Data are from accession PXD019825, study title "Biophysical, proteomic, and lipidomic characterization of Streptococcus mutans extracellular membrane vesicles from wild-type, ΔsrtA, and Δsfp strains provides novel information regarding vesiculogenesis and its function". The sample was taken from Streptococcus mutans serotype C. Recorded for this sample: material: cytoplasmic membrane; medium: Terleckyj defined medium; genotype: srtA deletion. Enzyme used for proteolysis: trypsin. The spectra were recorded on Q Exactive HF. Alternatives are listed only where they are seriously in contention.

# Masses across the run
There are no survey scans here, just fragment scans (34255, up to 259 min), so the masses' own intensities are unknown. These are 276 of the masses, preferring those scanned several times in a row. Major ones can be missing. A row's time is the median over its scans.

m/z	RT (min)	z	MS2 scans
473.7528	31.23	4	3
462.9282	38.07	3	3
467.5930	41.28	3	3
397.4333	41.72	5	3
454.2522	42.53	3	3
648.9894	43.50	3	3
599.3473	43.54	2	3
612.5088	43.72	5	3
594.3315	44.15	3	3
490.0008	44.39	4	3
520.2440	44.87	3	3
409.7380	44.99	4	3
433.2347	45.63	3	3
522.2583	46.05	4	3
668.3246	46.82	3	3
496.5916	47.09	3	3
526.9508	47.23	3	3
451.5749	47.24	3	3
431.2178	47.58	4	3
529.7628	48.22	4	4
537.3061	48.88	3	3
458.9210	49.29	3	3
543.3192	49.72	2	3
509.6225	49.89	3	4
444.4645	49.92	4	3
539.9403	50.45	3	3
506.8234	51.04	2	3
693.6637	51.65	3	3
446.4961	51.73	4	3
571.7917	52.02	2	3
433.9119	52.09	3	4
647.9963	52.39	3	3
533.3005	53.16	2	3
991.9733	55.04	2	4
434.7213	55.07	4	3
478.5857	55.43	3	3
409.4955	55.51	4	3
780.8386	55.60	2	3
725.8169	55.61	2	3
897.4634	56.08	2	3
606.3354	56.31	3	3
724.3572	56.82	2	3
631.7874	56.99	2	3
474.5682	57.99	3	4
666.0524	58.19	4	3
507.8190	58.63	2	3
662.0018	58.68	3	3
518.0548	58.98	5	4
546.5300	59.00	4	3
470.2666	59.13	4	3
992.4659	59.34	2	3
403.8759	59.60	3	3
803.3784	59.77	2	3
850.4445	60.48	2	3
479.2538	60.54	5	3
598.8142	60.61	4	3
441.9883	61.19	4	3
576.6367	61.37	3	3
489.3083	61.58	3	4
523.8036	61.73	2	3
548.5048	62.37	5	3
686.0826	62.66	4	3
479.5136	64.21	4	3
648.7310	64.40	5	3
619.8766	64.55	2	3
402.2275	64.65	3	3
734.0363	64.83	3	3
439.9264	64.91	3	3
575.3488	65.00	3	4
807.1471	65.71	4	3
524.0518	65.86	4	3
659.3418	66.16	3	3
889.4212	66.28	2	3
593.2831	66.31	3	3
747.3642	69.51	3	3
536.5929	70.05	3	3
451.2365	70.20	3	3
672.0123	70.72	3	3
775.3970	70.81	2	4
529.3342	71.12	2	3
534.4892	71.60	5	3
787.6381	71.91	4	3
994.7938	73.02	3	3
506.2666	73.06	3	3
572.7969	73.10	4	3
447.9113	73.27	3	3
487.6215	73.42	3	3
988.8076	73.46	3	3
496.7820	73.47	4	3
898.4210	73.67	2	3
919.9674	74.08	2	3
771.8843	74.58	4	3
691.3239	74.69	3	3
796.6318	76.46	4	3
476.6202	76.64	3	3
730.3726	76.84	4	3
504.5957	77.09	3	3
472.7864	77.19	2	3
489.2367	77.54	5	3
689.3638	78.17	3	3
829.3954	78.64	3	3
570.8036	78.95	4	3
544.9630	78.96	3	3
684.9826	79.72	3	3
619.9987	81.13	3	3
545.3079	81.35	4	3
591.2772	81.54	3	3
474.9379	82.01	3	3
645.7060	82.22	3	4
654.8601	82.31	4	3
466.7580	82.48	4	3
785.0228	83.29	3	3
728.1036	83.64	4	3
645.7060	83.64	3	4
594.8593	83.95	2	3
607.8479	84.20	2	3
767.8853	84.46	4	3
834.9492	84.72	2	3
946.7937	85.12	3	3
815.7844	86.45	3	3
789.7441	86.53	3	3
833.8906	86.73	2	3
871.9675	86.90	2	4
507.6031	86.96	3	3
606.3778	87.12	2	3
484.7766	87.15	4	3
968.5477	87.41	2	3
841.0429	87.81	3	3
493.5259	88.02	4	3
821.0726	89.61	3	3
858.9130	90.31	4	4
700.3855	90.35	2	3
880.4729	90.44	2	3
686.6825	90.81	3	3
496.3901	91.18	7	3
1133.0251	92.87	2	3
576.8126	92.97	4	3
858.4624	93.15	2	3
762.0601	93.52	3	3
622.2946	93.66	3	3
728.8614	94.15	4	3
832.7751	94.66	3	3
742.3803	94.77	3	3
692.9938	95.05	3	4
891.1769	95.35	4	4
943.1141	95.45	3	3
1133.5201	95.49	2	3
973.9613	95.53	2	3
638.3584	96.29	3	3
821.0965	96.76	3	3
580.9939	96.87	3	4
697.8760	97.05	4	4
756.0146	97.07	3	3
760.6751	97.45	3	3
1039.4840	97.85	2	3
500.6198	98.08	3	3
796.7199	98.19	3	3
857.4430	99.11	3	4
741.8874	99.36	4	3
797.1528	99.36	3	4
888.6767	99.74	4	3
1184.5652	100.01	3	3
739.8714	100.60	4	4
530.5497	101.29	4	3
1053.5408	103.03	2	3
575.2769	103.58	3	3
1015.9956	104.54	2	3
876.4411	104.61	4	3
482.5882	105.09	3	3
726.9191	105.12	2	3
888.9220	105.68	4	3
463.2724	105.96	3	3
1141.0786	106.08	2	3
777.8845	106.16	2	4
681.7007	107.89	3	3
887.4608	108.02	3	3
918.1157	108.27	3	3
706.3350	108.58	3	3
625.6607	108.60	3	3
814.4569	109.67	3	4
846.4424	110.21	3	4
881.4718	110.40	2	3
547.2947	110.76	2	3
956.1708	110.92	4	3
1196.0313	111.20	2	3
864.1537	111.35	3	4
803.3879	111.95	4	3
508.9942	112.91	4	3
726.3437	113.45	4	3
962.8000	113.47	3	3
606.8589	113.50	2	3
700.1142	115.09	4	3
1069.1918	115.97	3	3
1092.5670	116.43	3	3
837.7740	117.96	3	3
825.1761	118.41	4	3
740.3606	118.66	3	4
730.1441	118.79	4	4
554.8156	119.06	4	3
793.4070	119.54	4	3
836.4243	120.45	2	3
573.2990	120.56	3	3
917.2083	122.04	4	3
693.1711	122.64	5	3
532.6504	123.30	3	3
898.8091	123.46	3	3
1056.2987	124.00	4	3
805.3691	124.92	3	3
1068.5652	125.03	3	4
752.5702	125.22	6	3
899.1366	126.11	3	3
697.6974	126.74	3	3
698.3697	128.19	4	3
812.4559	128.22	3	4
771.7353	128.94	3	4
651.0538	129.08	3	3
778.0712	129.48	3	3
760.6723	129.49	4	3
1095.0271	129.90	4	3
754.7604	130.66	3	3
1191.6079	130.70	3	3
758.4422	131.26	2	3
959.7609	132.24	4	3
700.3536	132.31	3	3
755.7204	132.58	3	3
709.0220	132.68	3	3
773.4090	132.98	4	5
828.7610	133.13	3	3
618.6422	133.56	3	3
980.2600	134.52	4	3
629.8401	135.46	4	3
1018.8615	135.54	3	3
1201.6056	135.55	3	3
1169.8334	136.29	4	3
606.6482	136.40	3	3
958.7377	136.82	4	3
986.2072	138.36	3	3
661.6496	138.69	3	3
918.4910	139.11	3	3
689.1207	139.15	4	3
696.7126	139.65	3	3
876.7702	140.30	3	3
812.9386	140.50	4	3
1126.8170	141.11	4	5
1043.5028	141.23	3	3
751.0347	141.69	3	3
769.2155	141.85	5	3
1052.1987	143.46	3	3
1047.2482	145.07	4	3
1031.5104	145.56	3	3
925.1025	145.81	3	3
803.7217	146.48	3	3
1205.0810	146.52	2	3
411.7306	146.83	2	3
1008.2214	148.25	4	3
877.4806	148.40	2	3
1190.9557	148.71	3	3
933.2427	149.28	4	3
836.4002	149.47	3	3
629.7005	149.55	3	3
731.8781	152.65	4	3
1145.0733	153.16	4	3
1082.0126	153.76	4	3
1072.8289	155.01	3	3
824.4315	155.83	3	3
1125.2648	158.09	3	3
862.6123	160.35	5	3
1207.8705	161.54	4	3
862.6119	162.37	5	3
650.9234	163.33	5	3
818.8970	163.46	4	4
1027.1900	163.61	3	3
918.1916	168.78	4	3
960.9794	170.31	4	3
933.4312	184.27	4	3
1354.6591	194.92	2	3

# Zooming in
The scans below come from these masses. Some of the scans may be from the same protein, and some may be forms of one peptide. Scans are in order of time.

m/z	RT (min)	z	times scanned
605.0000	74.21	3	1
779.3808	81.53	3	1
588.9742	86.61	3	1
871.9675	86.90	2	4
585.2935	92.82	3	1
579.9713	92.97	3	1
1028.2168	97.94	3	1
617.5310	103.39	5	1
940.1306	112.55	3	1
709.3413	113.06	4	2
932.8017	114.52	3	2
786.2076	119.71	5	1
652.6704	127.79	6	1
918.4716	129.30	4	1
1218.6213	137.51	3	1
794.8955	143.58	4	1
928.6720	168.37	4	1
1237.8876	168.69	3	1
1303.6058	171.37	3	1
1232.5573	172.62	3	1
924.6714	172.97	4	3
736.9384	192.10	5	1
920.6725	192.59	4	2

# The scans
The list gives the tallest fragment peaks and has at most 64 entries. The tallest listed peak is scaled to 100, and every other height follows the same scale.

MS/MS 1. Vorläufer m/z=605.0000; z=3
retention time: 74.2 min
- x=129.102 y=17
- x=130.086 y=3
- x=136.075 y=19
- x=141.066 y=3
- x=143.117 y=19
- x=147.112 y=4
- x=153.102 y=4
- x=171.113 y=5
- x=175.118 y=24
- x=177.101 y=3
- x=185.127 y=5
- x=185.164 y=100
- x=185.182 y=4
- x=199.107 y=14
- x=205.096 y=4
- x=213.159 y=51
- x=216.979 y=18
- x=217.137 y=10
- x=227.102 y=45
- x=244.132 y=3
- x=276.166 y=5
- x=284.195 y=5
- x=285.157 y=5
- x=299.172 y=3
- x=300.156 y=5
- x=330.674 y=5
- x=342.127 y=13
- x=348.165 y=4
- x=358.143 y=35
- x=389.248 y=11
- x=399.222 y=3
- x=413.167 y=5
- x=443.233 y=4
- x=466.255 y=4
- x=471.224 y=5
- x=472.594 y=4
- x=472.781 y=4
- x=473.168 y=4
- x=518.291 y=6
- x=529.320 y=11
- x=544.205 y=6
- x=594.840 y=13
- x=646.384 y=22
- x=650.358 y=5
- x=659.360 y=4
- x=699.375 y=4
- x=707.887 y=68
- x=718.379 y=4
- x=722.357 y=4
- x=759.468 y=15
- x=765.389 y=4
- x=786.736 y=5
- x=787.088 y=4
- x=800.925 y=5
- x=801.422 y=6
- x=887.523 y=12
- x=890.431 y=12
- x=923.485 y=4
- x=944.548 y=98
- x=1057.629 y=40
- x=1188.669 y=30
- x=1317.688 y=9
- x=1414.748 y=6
Proposed peptide: VLADPEMIGQIKETIR (confidence 0.99)
Fragment ions: int(IG-CO) at 143.12; int(IG) at 171.11; y1 at 175.12; int(LA) at 185.13; a2 at 185.16; int(PE-CO) at 199.11; b2 at 213.16; int(PE) at 227.10; b3 at 284.20; int(IGQ) at 299.17; int(LAD) at 300.16; int(DPE) at 342.13; int(PEM) at 358.14; y3 at 389.25; b4 at 399.22; int(ADPE) at 413.17; int(PEMI) at 471.22; y8^2 at 472.78; int(DPEM) at 473.17; y4 at 518.29; y9^2 at 529.32; y10^2 at 594.84; y5 at 646.38; y11-H2O^2 at 650.36; y11^2 at 659.36; y12-NH3^2 at 699.38; y12^2 at 707.89; y6 at 759.47; y14^2 at 800.93; y14^2 iso1 at 801.42; y7 at 887.52; y8 at 944.55; y9 at 1057.63; y10 at 1188.67

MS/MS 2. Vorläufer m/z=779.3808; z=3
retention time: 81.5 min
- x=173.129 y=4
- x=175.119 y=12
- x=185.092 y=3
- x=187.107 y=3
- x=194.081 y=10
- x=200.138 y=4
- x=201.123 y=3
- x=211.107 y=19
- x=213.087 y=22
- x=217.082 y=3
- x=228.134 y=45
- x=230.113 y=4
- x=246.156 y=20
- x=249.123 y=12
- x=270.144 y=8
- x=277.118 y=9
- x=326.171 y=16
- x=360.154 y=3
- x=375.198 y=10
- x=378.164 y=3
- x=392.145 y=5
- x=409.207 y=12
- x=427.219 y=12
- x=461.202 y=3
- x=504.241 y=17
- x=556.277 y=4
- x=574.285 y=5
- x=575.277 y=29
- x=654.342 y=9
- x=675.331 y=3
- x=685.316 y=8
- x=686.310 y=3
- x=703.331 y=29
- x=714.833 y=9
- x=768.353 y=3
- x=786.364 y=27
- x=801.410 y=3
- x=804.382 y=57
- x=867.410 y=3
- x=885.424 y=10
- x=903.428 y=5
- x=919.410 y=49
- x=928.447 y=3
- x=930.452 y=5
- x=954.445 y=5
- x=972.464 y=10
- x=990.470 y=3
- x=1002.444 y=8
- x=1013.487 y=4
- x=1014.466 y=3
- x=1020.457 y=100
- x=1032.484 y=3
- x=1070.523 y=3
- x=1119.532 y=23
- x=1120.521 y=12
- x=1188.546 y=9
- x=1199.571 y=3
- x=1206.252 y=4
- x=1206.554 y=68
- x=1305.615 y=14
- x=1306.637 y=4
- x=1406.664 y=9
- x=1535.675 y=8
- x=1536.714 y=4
Proposed peptide: VQPDLTFETVSVTDTQAEEAR (confidence 0.99)
Fragment ions: int(TV-CO) at 173.13; y1 at 175.12; int(PD-CO) at 185.09; int(VS) at 187.11; a2 at 200.14; int(TV) at 201.12; b2-NH3 at 211.11; int(PD) at 213.09; int(TD) at 217.08; b2 at 228.13; int(TQ) at 230.11; y2 at 246.16; int(TF) at 249.12; int(FE) at 277.12; int(PDL) at 326.17; int(TFE-H2O) at 360.15; y3 at 375.20; int(TFE) at 378.16; int(PDLT) at 427.22; y4 at 504.24; int(PDLTF) at 574.29; y5 at 575.28; b6 at 654.34; y6-H2O at 685.32; y6-NH3 at 686.31; y6 at 703.33; y14^2 at 768.35; y7-H2O at 786.36; b7 at 801.41; y7 at 804.38; y8 at 919.41; b8 at 930.45; y9-H2O at 1002.44; b9-H2O at 1013.49; b9-NH3 at 1014.47; y9 at 1020.46; y10 at 1119.53; y11-H2O at 1188.55; y11 at 1206.55; y12 at 1305.62; y13 at 1406.66

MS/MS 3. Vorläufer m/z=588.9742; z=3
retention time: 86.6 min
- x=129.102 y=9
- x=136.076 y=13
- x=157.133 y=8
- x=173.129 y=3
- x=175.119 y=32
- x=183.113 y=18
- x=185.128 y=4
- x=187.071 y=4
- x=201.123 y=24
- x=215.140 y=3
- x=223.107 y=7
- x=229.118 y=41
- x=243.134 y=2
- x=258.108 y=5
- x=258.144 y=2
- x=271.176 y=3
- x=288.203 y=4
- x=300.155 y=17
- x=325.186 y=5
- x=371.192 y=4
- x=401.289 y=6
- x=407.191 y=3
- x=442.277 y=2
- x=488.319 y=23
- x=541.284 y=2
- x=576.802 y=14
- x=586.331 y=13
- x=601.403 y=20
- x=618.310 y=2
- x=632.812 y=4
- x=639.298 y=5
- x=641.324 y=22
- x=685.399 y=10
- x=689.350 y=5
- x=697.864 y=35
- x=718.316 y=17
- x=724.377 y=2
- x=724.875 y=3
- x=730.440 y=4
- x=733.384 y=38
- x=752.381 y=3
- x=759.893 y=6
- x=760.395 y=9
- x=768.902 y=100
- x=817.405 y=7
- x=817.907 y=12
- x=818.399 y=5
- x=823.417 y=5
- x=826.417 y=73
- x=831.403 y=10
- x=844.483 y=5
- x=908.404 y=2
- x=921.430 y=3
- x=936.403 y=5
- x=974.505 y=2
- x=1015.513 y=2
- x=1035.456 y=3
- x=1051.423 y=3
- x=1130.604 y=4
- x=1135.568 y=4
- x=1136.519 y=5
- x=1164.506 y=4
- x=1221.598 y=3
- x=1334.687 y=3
Proposed peptide: none found

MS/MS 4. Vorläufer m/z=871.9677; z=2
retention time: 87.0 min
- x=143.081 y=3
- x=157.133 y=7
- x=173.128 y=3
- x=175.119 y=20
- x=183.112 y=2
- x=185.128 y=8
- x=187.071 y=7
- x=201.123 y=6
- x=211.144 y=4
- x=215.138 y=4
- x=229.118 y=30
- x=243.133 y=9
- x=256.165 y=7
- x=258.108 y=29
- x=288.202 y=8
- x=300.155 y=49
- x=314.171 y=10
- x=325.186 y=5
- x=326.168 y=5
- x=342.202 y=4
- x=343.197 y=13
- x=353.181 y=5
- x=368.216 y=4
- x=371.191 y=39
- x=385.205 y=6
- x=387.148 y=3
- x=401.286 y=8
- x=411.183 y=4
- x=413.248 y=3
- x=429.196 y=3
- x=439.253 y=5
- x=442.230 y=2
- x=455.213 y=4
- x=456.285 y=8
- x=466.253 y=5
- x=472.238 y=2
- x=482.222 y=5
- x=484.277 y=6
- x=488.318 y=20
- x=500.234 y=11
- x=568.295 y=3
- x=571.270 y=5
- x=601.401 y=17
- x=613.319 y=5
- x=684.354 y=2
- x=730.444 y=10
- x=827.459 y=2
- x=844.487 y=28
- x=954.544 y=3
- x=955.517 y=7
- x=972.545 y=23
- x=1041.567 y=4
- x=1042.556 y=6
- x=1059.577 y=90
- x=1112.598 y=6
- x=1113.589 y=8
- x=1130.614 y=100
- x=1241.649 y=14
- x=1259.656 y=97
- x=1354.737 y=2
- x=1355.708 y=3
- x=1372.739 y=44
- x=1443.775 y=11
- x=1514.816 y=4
Proposed peptide: LDAALEASQNELSLIR (confidence 0.99)
Fragment ions: int(AA) at 143.08; int(AL-CO) at 157.13; y1 at 175.12; int(AL) at 185.13; int(DA) at 187.07; a2 at 201.12; int(LE-CO) at 215.14; b2 at 229.12; int(LE) at 243.13; int(AAL) at 256.17; int(DAA) at 258.11; y2 at 288.20; b3 at 300.16; int(ALE) at 314.17; a4 at 343.20; b4-H2O at 353.18; b4 at 371.19; int(AALE) at 385.21; y3 at 401.29; b5 at 484.28; y4 at 488.32; y5 at 601.40; b6 at 613.32; b7 at 684.35; y6 at 730.44; y7-NH3 at 827.46; y7 at 844.49; y8-NH3 at 955.52; y8 at 972.55; y9-H2O at 1041.57; y9-NH3 at 1042.56; y9 at 1059.58; y10-H2O at 1112.60; y10-NH3 at 1113.59; y10 at 1130.61; y11-H2O at 1241.65; y11 at 1259.66; y12-H2O at 1354.74; y12-NH3 at 1355.71; y12 at 1372.74; y13 at 1443.78; y14 at 1514.82

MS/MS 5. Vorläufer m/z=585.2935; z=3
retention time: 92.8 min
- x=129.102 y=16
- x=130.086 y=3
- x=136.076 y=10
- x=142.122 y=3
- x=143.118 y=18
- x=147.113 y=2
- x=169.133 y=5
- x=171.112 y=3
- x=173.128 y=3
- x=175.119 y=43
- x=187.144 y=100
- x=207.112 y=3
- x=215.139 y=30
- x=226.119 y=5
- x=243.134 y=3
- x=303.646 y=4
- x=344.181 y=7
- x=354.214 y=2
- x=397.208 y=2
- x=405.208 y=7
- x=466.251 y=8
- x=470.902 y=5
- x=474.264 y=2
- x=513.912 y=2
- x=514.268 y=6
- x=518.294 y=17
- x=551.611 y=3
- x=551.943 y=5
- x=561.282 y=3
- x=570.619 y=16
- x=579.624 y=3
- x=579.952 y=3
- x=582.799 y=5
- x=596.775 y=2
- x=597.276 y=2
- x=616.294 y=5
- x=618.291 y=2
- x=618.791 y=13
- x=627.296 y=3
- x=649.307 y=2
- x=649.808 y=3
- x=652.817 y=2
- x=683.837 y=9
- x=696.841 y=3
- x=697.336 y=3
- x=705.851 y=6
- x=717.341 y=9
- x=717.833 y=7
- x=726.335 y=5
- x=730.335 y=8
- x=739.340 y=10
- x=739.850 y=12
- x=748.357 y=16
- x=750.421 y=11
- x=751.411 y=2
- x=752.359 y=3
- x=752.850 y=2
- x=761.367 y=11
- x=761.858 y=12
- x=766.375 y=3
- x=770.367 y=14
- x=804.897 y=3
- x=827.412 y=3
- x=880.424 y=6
Proposed peptide: no confident match

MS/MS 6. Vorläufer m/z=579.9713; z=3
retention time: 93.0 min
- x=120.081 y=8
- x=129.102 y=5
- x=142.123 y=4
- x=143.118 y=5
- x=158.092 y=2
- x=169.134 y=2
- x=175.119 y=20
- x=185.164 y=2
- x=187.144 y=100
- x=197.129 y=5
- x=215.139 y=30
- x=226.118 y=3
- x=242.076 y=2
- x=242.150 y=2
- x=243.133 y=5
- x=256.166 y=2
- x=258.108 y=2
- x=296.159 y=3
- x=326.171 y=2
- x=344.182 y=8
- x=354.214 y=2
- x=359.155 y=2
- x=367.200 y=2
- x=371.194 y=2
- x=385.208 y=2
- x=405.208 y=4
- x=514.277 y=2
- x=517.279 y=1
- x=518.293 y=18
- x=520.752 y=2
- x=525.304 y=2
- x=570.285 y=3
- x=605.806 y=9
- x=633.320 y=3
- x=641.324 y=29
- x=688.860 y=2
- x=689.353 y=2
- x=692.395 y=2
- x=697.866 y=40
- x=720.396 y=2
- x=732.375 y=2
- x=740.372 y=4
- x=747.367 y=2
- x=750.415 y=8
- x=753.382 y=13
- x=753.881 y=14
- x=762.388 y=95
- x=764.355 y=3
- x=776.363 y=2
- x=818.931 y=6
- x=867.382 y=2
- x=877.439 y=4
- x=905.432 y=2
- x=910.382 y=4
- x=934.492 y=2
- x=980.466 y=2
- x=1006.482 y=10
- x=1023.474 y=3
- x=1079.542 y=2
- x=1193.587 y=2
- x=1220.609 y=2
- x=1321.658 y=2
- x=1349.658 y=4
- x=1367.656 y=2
Proposed peptide: not identified

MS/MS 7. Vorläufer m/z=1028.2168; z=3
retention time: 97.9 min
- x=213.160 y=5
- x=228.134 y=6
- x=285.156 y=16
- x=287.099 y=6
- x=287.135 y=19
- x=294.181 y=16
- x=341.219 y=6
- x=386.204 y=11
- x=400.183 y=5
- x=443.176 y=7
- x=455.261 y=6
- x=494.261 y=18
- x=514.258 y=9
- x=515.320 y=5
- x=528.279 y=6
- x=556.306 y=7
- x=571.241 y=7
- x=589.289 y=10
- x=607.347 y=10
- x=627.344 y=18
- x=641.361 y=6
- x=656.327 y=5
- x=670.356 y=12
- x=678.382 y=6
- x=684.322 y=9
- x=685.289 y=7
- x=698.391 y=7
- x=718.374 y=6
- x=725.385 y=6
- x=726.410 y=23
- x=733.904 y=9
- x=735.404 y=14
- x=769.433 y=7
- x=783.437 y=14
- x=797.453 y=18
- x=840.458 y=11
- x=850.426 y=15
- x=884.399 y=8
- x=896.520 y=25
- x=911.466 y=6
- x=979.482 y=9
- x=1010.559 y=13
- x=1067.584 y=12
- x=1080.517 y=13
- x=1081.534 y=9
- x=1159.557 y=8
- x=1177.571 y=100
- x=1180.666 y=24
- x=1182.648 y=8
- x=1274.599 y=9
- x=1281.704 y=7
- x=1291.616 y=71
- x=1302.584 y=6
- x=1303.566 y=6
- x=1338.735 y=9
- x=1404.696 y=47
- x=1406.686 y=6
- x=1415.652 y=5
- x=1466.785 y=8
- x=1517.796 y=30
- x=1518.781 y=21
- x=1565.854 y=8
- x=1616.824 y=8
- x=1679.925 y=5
Proposed peptide: VKNGDIVAVNGITGQVIINPTEDQIAEFK (confidence 0.99)
Fragment ions: int(IV) at 213.16; int(QV) at 228.13; int(AVN) at 285.16; int(NGD) at 287.10; int(TGQ) at 287.14; y2 at 294.18; int(QVI) at 341.22; int(NGIT) at 386.20; int(NGDI) at 400.18; int(PTED) at 443.18; y4 at 494.26; b5 at 514.26; y10^2 at 589.29; y5 at 607.35; b6 at 627.34; b13^2 at 641.36; int(PTEDQI) at 684.32; y6-NH3 at 718.37; b15-NH3^2 at 725.39; b7 at 726.41; b15^2 at 733.90; y6 at 735.40; b16^2 at 783.44; b8 at 797.45; y7 at 850.43; b9 at 896.52; y8 at 979.48; b10 at 1010.56; b11 at 1067.58; y9 at 1080.52; y10-H2O at 1159.56; y10 at 1177.57; b12 at 1180.67; y11-NH3 at 1274.60; b13 at 1281.70; y11 at 1291.62; b14 at 1338.74; y12 at 1404.70; b15 at 1466.79; y13 at 1517.80; b16 at 1565.85

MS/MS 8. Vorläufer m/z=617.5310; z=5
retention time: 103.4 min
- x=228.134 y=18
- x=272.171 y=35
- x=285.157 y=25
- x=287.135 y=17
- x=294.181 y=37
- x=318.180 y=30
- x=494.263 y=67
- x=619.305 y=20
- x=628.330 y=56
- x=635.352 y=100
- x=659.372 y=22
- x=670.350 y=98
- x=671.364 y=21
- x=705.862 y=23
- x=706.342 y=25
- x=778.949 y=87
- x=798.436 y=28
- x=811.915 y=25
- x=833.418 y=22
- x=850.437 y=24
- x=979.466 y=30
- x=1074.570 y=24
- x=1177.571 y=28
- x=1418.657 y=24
Relative to scan 7, the neutral mass is about 0.99 Da heavier. The peaks in common include that scan's y2, y4, y7, y8 and y10. Shifted by that mass: scan 7's b6 to 628.33, b8 to 798.44.
Proposed peptide: VKN[+0.9840]GDIVAVNGITGQVIINPTEDQIAEFK (confidence 0.90)
Fragment ions: int(AVN) at 285.16; int(TGQ) at 287.14; y2 at 294.18; y4 at 494.26; b6 at 628.33; b8 at 798.44; y7-NH3 at 833.42; y7 at 850.44; y8 at 979.47; y10 at 1177.57

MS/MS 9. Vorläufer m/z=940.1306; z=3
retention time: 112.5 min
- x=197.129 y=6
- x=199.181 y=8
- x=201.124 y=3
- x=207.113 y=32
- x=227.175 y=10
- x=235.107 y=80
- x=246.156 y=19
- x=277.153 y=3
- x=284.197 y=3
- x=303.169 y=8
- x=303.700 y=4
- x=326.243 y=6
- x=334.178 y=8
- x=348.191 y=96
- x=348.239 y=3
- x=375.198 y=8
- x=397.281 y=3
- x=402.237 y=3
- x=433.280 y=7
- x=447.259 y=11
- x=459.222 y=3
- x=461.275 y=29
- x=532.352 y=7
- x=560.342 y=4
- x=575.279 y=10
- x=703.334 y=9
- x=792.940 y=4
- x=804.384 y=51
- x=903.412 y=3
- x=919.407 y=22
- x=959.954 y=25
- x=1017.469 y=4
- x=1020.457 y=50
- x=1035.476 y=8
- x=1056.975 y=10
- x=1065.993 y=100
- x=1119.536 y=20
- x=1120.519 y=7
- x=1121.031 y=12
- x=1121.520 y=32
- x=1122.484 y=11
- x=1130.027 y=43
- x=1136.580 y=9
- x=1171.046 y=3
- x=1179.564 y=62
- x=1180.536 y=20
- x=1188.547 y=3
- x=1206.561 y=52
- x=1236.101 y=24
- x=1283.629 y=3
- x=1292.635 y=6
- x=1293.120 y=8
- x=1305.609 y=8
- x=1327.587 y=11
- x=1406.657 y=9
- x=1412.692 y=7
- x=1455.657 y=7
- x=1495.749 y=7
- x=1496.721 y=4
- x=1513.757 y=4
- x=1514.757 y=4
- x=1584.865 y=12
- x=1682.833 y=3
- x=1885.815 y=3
Relative to scan 2, the neutral mass is about 482.25 Da heavier. The peaks in common include scan 2's y5, y6, y7, y8, y9, y10, y11 and y13. Shifted by that mass: that scan's b8 to 1412.69 (b12 here).
Proposed peptide: AYLLVQPDLTFETVSVTDTQAEEAR + a sodium ion in place of a proton (+21.982 Da) (site open) (confidence 0.90)
Fragment ions: int(LL-CO) at 199.18; int(TV) at 201.12; a2 at 207.11; int(LL) at 227.18; b2 at 235.11; y2 at 246.16; int(YL) at 277.15; int(LLV) at 326.24; b3 at 348.19; y3 at 375.20; a4 at 433.28; b4 at 461.28; a5 at 532.35; b5 at 560.34; y5 at 575.28; y6 at 703.33; y7 at 804.38; y16^2 at 903.41; y8 at 919.41; y17^2 at 959.95; y18^2 at 1017.47; y9 at 1020.46; y19-H2O^2 at 1056.98; y19^2 at 1065.99; y10 at 1119.54; y20-H2O^2 at 1121.03; y20-NH3^2 at 1121.52; y20^2 at 1130.03; y21-NH3^2 at 1171.05; y21^2 at 1179.56; y11-H2O at 1188.55; y11 at 1206.56; y22^2 at 1236.10; y23-H2O^2 at 1283.63; y23^2 at 1292.64; y13 at 1406.66; b12 at 1412.69; b13-H2O at 1495.75; b13-NH3 at 1496.72; b13 at 1513.76; b13 iso1 at 1514.76; b15-NH3 at 1682.83

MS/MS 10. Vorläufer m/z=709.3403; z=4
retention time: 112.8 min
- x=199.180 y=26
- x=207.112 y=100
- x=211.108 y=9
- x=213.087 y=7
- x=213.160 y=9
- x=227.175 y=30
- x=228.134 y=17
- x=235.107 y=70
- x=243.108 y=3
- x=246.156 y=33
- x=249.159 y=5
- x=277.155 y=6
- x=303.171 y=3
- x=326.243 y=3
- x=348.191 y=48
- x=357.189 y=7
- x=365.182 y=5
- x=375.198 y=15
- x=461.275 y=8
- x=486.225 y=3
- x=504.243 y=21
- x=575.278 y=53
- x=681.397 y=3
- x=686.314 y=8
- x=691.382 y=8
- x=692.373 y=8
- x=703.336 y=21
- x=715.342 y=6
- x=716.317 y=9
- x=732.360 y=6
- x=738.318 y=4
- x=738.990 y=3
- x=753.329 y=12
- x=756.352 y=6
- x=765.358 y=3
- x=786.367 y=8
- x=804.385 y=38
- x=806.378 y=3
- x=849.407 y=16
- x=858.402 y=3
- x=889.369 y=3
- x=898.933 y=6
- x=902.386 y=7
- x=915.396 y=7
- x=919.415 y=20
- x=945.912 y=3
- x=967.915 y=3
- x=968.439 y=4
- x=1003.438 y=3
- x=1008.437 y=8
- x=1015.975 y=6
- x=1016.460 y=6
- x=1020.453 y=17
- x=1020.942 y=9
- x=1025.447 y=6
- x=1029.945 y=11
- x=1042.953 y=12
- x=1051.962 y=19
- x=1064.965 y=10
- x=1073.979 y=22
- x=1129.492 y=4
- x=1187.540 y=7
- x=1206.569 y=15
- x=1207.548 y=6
Against scan 9, this peptide measures about 15.96 Da heavier. Recurring here: scan 9's y2, y3, y5, y6, y7, y8, y9 and y11. Shifted by that mass, divided by the ion's charge: that scan's y18^2 to 1025.45, y19^2 to 1073.98, y21^2 to 1187.54.
Proposed peptide: AYLLVQPDLTFETVSVTDTQAEEAR with a calcium ion in place of two protons (+37.947 Da); the site is not settled (confidence 0.90)
Fragment ions: int(LL-CO) at 199.18; a2 at 207.11; int(PD) at 213.09; int(LV) at 213.16; int(LL) at 227.18; int(VQ) at 228.13; b2 at 235.11; y2 at 246.16; int(YL-CO) at 249.16; int(YL) at 277.16; int(LLV) at 326.24; b3 at 348.19; y3-H2O at 357.19; y3 at 375.20; b4 at 461.28; y4-H2O at 486.23; y4 at 504.24; y5 at 575.28; y6-NH3 at 686.31; y6 at 703.34; y7-H2O at 786.37; y7 at 804.39; y8-NH3 at 902.39; y8 at 919.42; y9-NH3 at 1003.44; y9 at 1020.45; y18^2 at 1025.45; y19-H2O^2 at 1064.97; y19^2 at 1073.98; y20-NH3^2 at 1129.49; y21^2 at 1187.54; y11 at 1206.57

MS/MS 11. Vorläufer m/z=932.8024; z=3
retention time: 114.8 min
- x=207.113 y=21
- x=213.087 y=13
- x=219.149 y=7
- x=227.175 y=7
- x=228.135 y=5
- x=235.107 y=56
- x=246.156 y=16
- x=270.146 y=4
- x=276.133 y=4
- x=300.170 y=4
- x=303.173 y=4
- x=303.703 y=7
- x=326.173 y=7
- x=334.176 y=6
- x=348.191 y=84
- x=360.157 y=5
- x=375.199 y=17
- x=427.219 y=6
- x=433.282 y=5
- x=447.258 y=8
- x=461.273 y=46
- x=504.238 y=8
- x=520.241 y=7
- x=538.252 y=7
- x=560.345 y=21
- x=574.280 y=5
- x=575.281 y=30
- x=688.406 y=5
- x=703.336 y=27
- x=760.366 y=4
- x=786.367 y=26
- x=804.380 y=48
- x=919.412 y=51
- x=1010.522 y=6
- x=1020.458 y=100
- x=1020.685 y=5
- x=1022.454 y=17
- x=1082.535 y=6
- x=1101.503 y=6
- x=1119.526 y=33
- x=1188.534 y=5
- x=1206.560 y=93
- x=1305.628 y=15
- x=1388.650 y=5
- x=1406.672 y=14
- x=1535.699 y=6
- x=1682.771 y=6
Compared with scan 9, this peptide measures about 21.98 Da lighter. Recurring here: scan 9's y5, y6, y7, y8, y9, y10, y11 and y13.
Proposed peptide: AYLLVQPDLTFETVSVTDTQAEEAR (confidence 0.99)
Fragment ions: a2 at 207.11; int(PD) at 213.09; int(LL) at 227.18; int(VQ) at 228.14; b2 at 235.11; y2 at 246.16; int(PDL) at 326.17; b3 at 348.19; y3 at 375.20; int(PDLT) at 427.22; a4 at 433.28; b4 at 461.27; y4 at 504.24; b5 at 560.35; y5 at 575.28; b6 at 688.41; y6 at 703.34; y7-H2O at 786.37; y7 at 804.38; y8 at 919.41; y9 at 1020.46; y10-H2O at 1101.50; y10 at 1119.53; y11-H2O at 1188.53; y11 at 1206.56; y12 at 1305.63; y13-H2O at 1388.65; y13 at 1406.67; y14 at 1535.70; y15 at 1682.77

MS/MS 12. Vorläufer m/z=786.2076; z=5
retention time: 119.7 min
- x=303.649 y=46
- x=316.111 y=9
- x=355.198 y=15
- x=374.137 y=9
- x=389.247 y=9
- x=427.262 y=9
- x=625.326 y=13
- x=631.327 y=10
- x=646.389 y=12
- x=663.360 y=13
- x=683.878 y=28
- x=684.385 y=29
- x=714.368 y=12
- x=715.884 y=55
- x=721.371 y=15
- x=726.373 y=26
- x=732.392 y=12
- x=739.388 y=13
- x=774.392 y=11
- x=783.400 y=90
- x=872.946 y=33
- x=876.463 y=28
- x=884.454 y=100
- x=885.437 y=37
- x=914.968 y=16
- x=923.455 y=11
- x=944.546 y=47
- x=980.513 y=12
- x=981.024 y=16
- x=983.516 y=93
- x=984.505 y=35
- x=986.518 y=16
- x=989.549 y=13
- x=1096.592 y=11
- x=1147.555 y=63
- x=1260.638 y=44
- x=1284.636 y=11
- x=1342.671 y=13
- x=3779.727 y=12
Proposed peptide: QKAVDTLGEEAAAVFDAHLMVLADPEM[+15.9949]IGQIKETIR with an M+1 precursor (confidence 0.60) / other (confidence 0.40)
Fragment ions: y3 at 389.25; b4 at 427.26; b6-H2O at 625.33; y5 at 646.39; y12^2 at 715.88; b7-NH3 at 739.39; y8 at 944.55; y17^2 at 980.51; y19-H2O^2 at 1096.59; b13 at 1284.64

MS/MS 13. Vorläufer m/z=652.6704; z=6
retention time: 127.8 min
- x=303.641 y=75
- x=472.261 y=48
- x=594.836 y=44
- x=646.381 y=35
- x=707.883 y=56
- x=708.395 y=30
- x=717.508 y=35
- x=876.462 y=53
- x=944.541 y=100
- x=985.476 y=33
Proposed peptide: QKAVDTLGEEAAAVFDAHLMVLADPEMIGQIKETIR with an M+1 precursor (confidence 0.45) / Q[+0.9840]KAVDTLGEEAAAVFDAHLMVLADPEMIGQIKETIR (confidence 0.15) / other (confidence 0.40)
Either deamidation, or the instrument picked a heavier isotope.
Fragment ions (top candidate): y12^3 at 472.26; y10^2 at 594.84; y5 at 646.38; y12^2 at 707.88; y8 at 944.54

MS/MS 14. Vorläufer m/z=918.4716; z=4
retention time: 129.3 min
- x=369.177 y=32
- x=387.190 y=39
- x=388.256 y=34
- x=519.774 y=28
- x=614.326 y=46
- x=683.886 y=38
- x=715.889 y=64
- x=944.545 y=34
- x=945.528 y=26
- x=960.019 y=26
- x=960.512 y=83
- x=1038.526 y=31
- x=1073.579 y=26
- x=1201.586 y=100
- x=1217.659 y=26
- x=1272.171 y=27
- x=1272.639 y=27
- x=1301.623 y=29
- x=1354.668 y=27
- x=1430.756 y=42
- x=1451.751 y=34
Proposed peptide: AVDTLGEEAAAVFDAHLMVLADPEM[+15.9949]IGQIKETIR with an M+1 precursor (confidence 0.60) / other (confidence 0.40)
Fragment ions: b4-H2O at 369.18; b4 at 387.19; y12-CH4SO^2 at 683.89; y12^2 at 715.89; y8 at 944.55; y28^3 at 1038.53; y22^2 at 1272.17; b26-H2O^2 at 1354.67; y12 at 1430.76

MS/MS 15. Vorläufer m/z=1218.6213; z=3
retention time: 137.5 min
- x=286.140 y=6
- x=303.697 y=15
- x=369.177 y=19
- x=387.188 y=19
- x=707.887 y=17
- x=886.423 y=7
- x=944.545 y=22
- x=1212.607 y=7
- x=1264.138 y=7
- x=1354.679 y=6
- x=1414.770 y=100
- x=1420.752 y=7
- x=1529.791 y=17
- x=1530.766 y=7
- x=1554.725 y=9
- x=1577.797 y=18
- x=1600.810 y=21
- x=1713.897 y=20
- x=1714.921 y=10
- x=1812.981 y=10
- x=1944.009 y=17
Proposed peptide: AVDTLGEEAAAVFDAHLMVLADPEMIGQIKETIR (confidence 0.90)
Fragment ions: b3 at 286.14; b4-H2O at 369.18; b4 at 387.19; y12^2 at 707.89; b9 at 886.42; y8 at 944.55; p-H2O^3 at 1212.61; y22^2 at 1264.14; y12 at 1414.77; y13 at 1529.79; y29^2 at 1577.80; y14 at 1600.81; y15 at 1713.90; y16 at 1812.98; y17 at 1944.01

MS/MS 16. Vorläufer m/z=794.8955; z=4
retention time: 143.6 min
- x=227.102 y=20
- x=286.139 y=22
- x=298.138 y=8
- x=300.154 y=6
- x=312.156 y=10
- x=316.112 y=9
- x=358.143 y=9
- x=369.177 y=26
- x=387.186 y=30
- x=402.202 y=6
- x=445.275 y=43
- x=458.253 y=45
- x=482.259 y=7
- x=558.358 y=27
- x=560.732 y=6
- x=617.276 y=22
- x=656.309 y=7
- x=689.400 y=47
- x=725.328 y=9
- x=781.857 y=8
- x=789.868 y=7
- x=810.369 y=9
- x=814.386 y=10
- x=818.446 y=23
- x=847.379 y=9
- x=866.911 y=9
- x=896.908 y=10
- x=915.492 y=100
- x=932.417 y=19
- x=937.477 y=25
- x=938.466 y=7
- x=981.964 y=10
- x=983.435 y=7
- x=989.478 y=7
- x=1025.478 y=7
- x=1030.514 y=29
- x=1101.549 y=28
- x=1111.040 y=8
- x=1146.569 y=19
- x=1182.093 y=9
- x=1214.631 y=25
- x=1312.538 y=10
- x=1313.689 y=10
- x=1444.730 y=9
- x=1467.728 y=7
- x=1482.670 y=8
Proposed peptide: AVDTLGEEAAAVFDAHLMVLADPEMIGQIK and a sodium ion in place of a proton (+21.982 Da), position not fixed by the fragments (confidence 0.40) / other (confidence 0.60)
Fragment ions: int(PE) at 227.10; b3 at 286.14; int(LAD) at 300.15; int(PEM) at 358.14; b4-H2O at 369.18; b4 at 387.19; y4 at 445.28; y8^2 at 458.25; b5-H2O at 482.26; y5 at 558.36; int(PEMIGQ) at 656.31; y6 at 689.40; b16^2 at 810.37; y7 at 818.45; b17^2 at 866.91; y8 at 915.49; b18^2 at 932.42; b19^2 at 981.96; y9 at 1030.51; y10 at 1101.55; y11 at 1214.63; y12 at 1313.69; y13 at 1444.73; b15 at 1482.67

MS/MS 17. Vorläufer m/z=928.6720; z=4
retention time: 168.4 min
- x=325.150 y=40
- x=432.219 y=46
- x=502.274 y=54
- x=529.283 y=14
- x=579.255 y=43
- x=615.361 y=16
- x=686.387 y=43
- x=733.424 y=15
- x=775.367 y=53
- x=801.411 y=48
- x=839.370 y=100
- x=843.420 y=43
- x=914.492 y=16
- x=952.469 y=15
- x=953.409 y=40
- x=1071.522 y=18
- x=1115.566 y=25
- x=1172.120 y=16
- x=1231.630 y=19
Proposed peptide: EVNAESALKEVTDMFVTLFENM[+15.9949]EDNPYM[+15.9949]QER (confidence 0.45) / EVNAESALKEVTDM[+15.9949]FVTLFENMEDNPYM[+15.9949]QER (confidence 0.15) / other (confidence 0.40)
The fragments leave the site open.
Fragment ions (top candidate): b3-H2O at 325.15; y3 at 432.22; y4 at 579.26; y6-CH4SO at 775.37; y6 at 839.37; y7 at 953.41; b10 at 1071.52

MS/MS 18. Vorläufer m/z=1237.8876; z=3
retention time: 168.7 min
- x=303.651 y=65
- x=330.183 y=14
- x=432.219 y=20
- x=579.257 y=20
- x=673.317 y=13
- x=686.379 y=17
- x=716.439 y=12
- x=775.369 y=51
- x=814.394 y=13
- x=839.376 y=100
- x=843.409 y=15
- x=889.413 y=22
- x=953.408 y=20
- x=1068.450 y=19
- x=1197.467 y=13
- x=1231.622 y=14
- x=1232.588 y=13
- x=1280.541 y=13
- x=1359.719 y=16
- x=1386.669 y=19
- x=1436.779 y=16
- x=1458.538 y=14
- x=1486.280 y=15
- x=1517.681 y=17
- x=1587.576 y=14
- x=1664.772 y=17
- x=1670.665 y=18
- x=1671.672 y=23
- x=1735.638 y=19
Proposed peptide: EVNAESALKEVTDMFVTLFENM[+15.9949]EDNPYM[+15.9949]QER (confidence 0.90)
Fragment ions: y3 at 432.22; y4 at 579.26; y6-CH4SO at 775.37; b8 at 814.39; y6 at 839.38; y7-CH4SO at 889.41; y7 at 953.41; y8 at 1068.45; y9 at 1197.47; b13 at 1386.67; y11 at 1458.54; y12 at 1587.58; b15 at 1664.77; y13-CH4SO at 1670.67; y13-CH4SO iso1 at 1671.67

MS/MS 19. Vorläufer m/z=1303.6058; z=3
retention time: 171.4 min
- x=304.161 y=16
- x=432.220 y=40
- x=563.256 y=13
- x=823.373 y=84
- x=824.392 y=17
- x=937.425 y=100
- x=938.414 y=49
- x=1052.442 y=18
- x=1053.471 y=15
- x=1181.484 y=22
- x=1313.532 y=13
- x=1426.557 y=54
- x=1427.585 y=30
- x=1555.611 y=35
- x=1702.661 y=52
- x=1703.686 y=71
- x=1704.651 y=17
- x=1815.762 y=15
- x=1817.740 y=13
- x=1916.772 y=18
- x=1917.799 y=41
Proposed peptide: TKEVNAESALKEVTDMFVTLFENMEDNPYMQER (confidence 0.90)
Fragment ions: y2 at 304.16; y3 at 432.22; y4 at 563.26; y6 at 823.37; y7 at 937.43; y8 at 1052.44; y9 at 1181.48; y11 at 1426.56; y12 at 1555.61; y13 at 1702.66; y14 at 1815.76

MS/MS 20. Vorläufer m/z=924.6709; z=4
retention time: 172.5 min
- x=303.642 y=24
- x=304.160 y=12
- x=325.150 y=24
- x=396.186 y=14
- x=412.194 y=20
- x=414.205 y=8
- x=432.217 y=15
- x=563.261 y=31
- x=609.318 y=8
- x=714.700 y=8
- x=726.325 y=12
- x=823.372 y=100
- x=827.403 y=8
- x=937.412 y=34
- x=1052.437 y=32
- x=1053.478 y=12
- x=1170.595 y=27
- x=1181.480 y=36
Relative to scan 18, the neutral mass is about 15.99 Da lighter. Shared peaks include scan 18's y3. Shifted by that mass: that scan's y4 to 563.26, y6 to 823.37, y7 to 937.41, y9 to 1181.48.
Proposed peptide: EVNAESALKEVTDM[+15.9949]FVTLFENMEDNPYMQER (confidence 0.60) / EVNAESALKEVTDMFVTLFENM[+15.9949]EDNPYMQER (confidence 0.30)
The fragments leave the site open.
Fragment ions (top candidate): y2 at 304.16; b3-H2O at 325.15; b4-H2O at 396.19; y6^2 at 412.19; y3-H2O at 414.21; y3 at 432.22; y4 at 563.26; y5 at 726.33; y6 at 823.37; y7 at 937.41; y8 at 1052.44; b11 at 1170.60; y9 at 1181.48

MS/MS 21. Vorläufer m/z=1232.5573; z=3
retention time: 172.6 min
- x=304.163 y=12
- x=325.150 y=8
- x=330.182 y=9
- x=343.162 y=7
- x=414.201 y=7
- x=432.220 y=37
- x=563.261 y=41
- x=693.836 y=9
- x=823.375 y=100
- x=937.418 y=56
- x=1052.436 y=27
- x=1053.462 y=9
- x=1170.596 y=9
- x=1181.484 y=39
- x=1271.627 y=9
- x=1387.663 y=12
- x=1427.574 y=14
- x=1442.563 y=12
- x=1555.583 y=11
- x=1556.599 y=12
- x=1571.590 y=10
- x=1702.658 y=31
Relative to scan 18, the neutral mass is about 15.99 Da lighter. Shared peaks include that scan's y3. Moved by the same mass: scan 18's y4 to 563.26, y6 to 823.38, y7 to 937.42, y8 to 1052.44, y9 to 1181.48.
Proposed peptide: EVNAESALKEVTDMFVTLFENM[+15.9949]EDNPYMQER (confidence 0.60) / EVNAESALKEVTDM[+15.9949]FVTLFENMEDNPYMQER (confidence 0.30)
The fragments leave the site open.
Fragment ions (top candidate): y2 at 304.16; b3-H2O at 325.15; b3 at 343.16; b4 at 414.20; y3 at 432.22; y4 at 563.26; b13^2 at 693.84; y6 at 823.38; y7 at 937.42; y8 at 1052.44; b11 at 1170.60; y9 at 1181.48; b12 at 1271.63; y11 at 1442.56; y12 at 1571.59

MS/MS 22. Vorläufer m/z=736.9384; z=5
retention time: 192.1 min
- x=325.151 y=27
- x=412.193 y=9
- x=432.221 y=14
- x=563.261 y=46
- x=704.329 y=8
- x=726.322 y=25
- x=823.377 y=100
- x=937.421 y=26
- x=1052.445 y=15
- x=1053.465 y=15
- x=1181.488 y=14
Proposed peptide: EVNAESALKEVTDMFVTLFENMEDNPYMQER with an M+1 precursor (confidence 0.55) / other (confidence 0.45)
Fragment ions: b3-H2O at 325.15; y6^2 at 412.19; y3 at 432.22; y4 at 563.26; y5 at 726.32; y6 at 823.38; y7 at 937.42; y8 at 1052.45; y9 at 1181.49

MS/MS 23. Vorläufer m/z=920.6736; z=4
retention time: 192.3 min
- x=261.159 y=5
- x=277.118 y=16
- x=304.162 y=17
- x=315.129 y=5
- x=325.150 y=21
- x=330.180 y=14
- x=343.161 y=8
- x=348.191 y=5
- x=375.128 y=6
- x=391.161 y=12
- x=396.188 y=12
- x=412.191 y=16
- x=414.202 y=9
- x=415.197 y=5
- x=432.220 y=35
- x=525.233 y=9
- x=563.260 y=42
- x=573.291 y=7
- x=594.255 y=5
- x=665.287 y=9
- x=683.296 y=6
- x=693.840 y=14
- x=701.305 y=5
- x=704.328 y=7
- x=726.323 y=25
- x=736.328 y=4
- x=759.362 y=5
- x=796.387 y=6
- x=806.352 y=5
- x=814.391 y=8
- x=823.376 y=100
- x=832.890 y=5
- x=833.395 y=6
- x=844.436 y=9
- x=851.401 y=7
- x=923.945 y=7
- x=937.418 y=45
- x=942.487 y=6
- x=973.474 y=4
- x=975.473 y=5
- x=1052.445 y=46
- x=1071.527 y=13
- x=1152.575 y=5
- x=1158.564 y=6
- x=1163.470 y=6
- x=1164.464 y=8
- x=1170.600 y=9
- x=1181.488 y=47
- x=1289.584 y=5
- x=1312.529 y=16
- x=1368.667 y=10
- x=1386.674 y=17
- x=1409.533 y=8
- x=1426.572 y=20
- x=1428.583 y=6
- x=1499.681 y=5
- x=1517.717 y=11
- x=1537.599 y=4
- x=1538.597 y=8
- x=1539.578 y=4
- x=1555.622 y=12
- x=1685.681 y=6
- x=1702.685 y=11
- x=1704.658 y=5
Against scan 18, the neutral mass is about 31.98 Da lighter. Shared peaks include scan 18's b8, b13 and y3. Shifted by that mass: scan 18's y11 to 1426.57, y12 to 1555.62.
Proposed peptide: EVNAESALKEVTDMFVTLFENMEDNPYMQER (confidence 0.99)
Fragment ions: int(LF) at 261.16; int(FE) at 277.12; y2 at 304.16; int(NAE) at 315.13; b3-H2O at 325.15; int(FVT-H2O) at 330.18; b3 at 343.16; int(FVT) at 348.19; int(FEN) at 391.16; b4-H2O at 396.19; y6^2 at 412.19; b4 at 414.20; y3-NH3 at 415.20; y3 at 432.22; b5-H2O at 525.23; y4 at 563.26; b7-H2O at 683.30; b13^2 at 693.84; b7 at 701.31; y5 at 726.32; b14^2 at 759.36; b8-H2O at 796.39; y6-NH3 at 806.35; b8 at 814.39; y6 at 823.38; b15^2 at 832.89; b15^2 iso1 at 833.40; b17-H2O^2 at 923.95; y7 at 937.42; b9 at 942.49; y8 at 1052.45; b10 at 1071.53; y9-H2O at 1163.47; y9-NH3 at 1164.46; b11 at 1170.60; y9 at 1181.49; y10 at 1312.53; b13-H2O at 1368.67; b13 at 1386.67; y11-NH3 at 1409.53; y11 at 1426.57; b14 at 1517.72; y12-H2O at 1537.60; y12-NH3 at 1538.60; y12 at 1555.62; y13 at 1702.69

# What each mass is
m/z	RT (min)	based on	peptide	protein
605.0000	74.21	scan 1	VLADPEMIGQIKETIR	ptsI
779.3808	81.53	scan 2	VQPDLTFETVSVTDTQAEEAR	ptsI
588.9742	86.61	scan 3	no label	-
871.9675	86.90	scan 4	LDAALEASQNELSLIR	ptsI
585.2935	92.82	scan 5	no label	-
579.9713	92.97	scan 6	no label	-
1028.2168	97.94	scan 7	VKNGDIVAVNGITGQVIINPTEDQIAEFK	ptsI
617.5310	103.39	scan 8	VKN[+0.9840]GDIVAVNGITGQVIINPTEDQIAEFK	ptsI
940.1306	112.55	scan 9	AYLLVQPDLTFETVSVTDTQAEEAR with a sodium ion in place of a proton (+21.982 Da) (unlocalised)	ptsI
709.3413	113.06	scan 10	AYLLVQPDLTFETVSVTDTQAEEAR with a calcium ion in place of two protons (+37.947 Da); the site is not settled	ptsI
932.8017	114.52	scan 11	AYLLVQPDLTFETVSVTDTQAEEAR	ptsI
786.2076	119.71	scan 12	QKAVDTLGEEAAAVFDAHLMVLADPEM[+15.9949]IGQIKETIR with an M+1 precursor (uncertain)	ptsI, if the peptide is right
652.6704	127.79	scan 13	QKAVDTLGEEAAAVFDAHLMVLADPEMIGQIKETIR with an M+1 precursor (only a guess)	ptsI, if the peptide is right
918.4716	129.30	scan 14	AVDTLGEEAAAVFDAHLMVLADPEM[+15.9949]IGQIKETIR with an M+1 precursor (uncertain)	ptsI, if the peptide is right
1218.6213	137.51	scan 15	AVDTLGEEAAAVFDAHLMVLADPEMIGQIKETIR	ptsI
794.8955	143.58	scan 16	AVDTLGEEAAAVFDAHLMVLADPEMIGQIK, carrying a sodium ion in place of a proton (+21.982 Da) at an undetermined site (only a guess)	ptsI, if the peptide is right
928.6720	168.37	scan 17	EVNAESALKEVTDMFVTLFENM[+15.9949]EDNPYM[+15.9949]QER (only a guess)	ptsI, if the peptide is right
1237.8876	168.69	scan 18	EVNAESALKEVTDMFVTLFENM[+15.9949]EDNPYM[+15.9949]QER	ptsI
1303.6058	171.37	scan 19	TKEVNAESALKEVTDMFVTLFENMEDNPYMQER	ptsI
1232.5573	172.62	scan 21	EVNAESALKEVTDMFVTLFENM[+15.9949]EDNPYMQER (site uncertain)	ptsI
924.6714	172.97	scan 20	EVNAESALKEVTDM[+15.9949]FVTLFENMEDNPYMQER (site uncertain)	ptsI
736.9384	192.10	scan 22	EVNAESALKEVTDMFVTLFENMEDNPYMQER with an M+1 precursor (uncertain)	ptsI, if the peptide is right
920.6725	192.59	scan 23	EVNAESALKEVTDMFVTLFENMEDNPYMQER	ptsI

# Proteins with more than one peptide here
- Scans 1, 2, 4, 7, 8, 9, 10, 11, 15, 18, 19, 20, 21 and 23: 8 peptides of Phosphoenolpyruvate-protein phosphotransferase (ptsI, P45595). These scans cover residues 19-59, 62-128 and 214-242 of its 577 residues. Scans 12, 13, 14, 16, 17 and 22 may belong here too.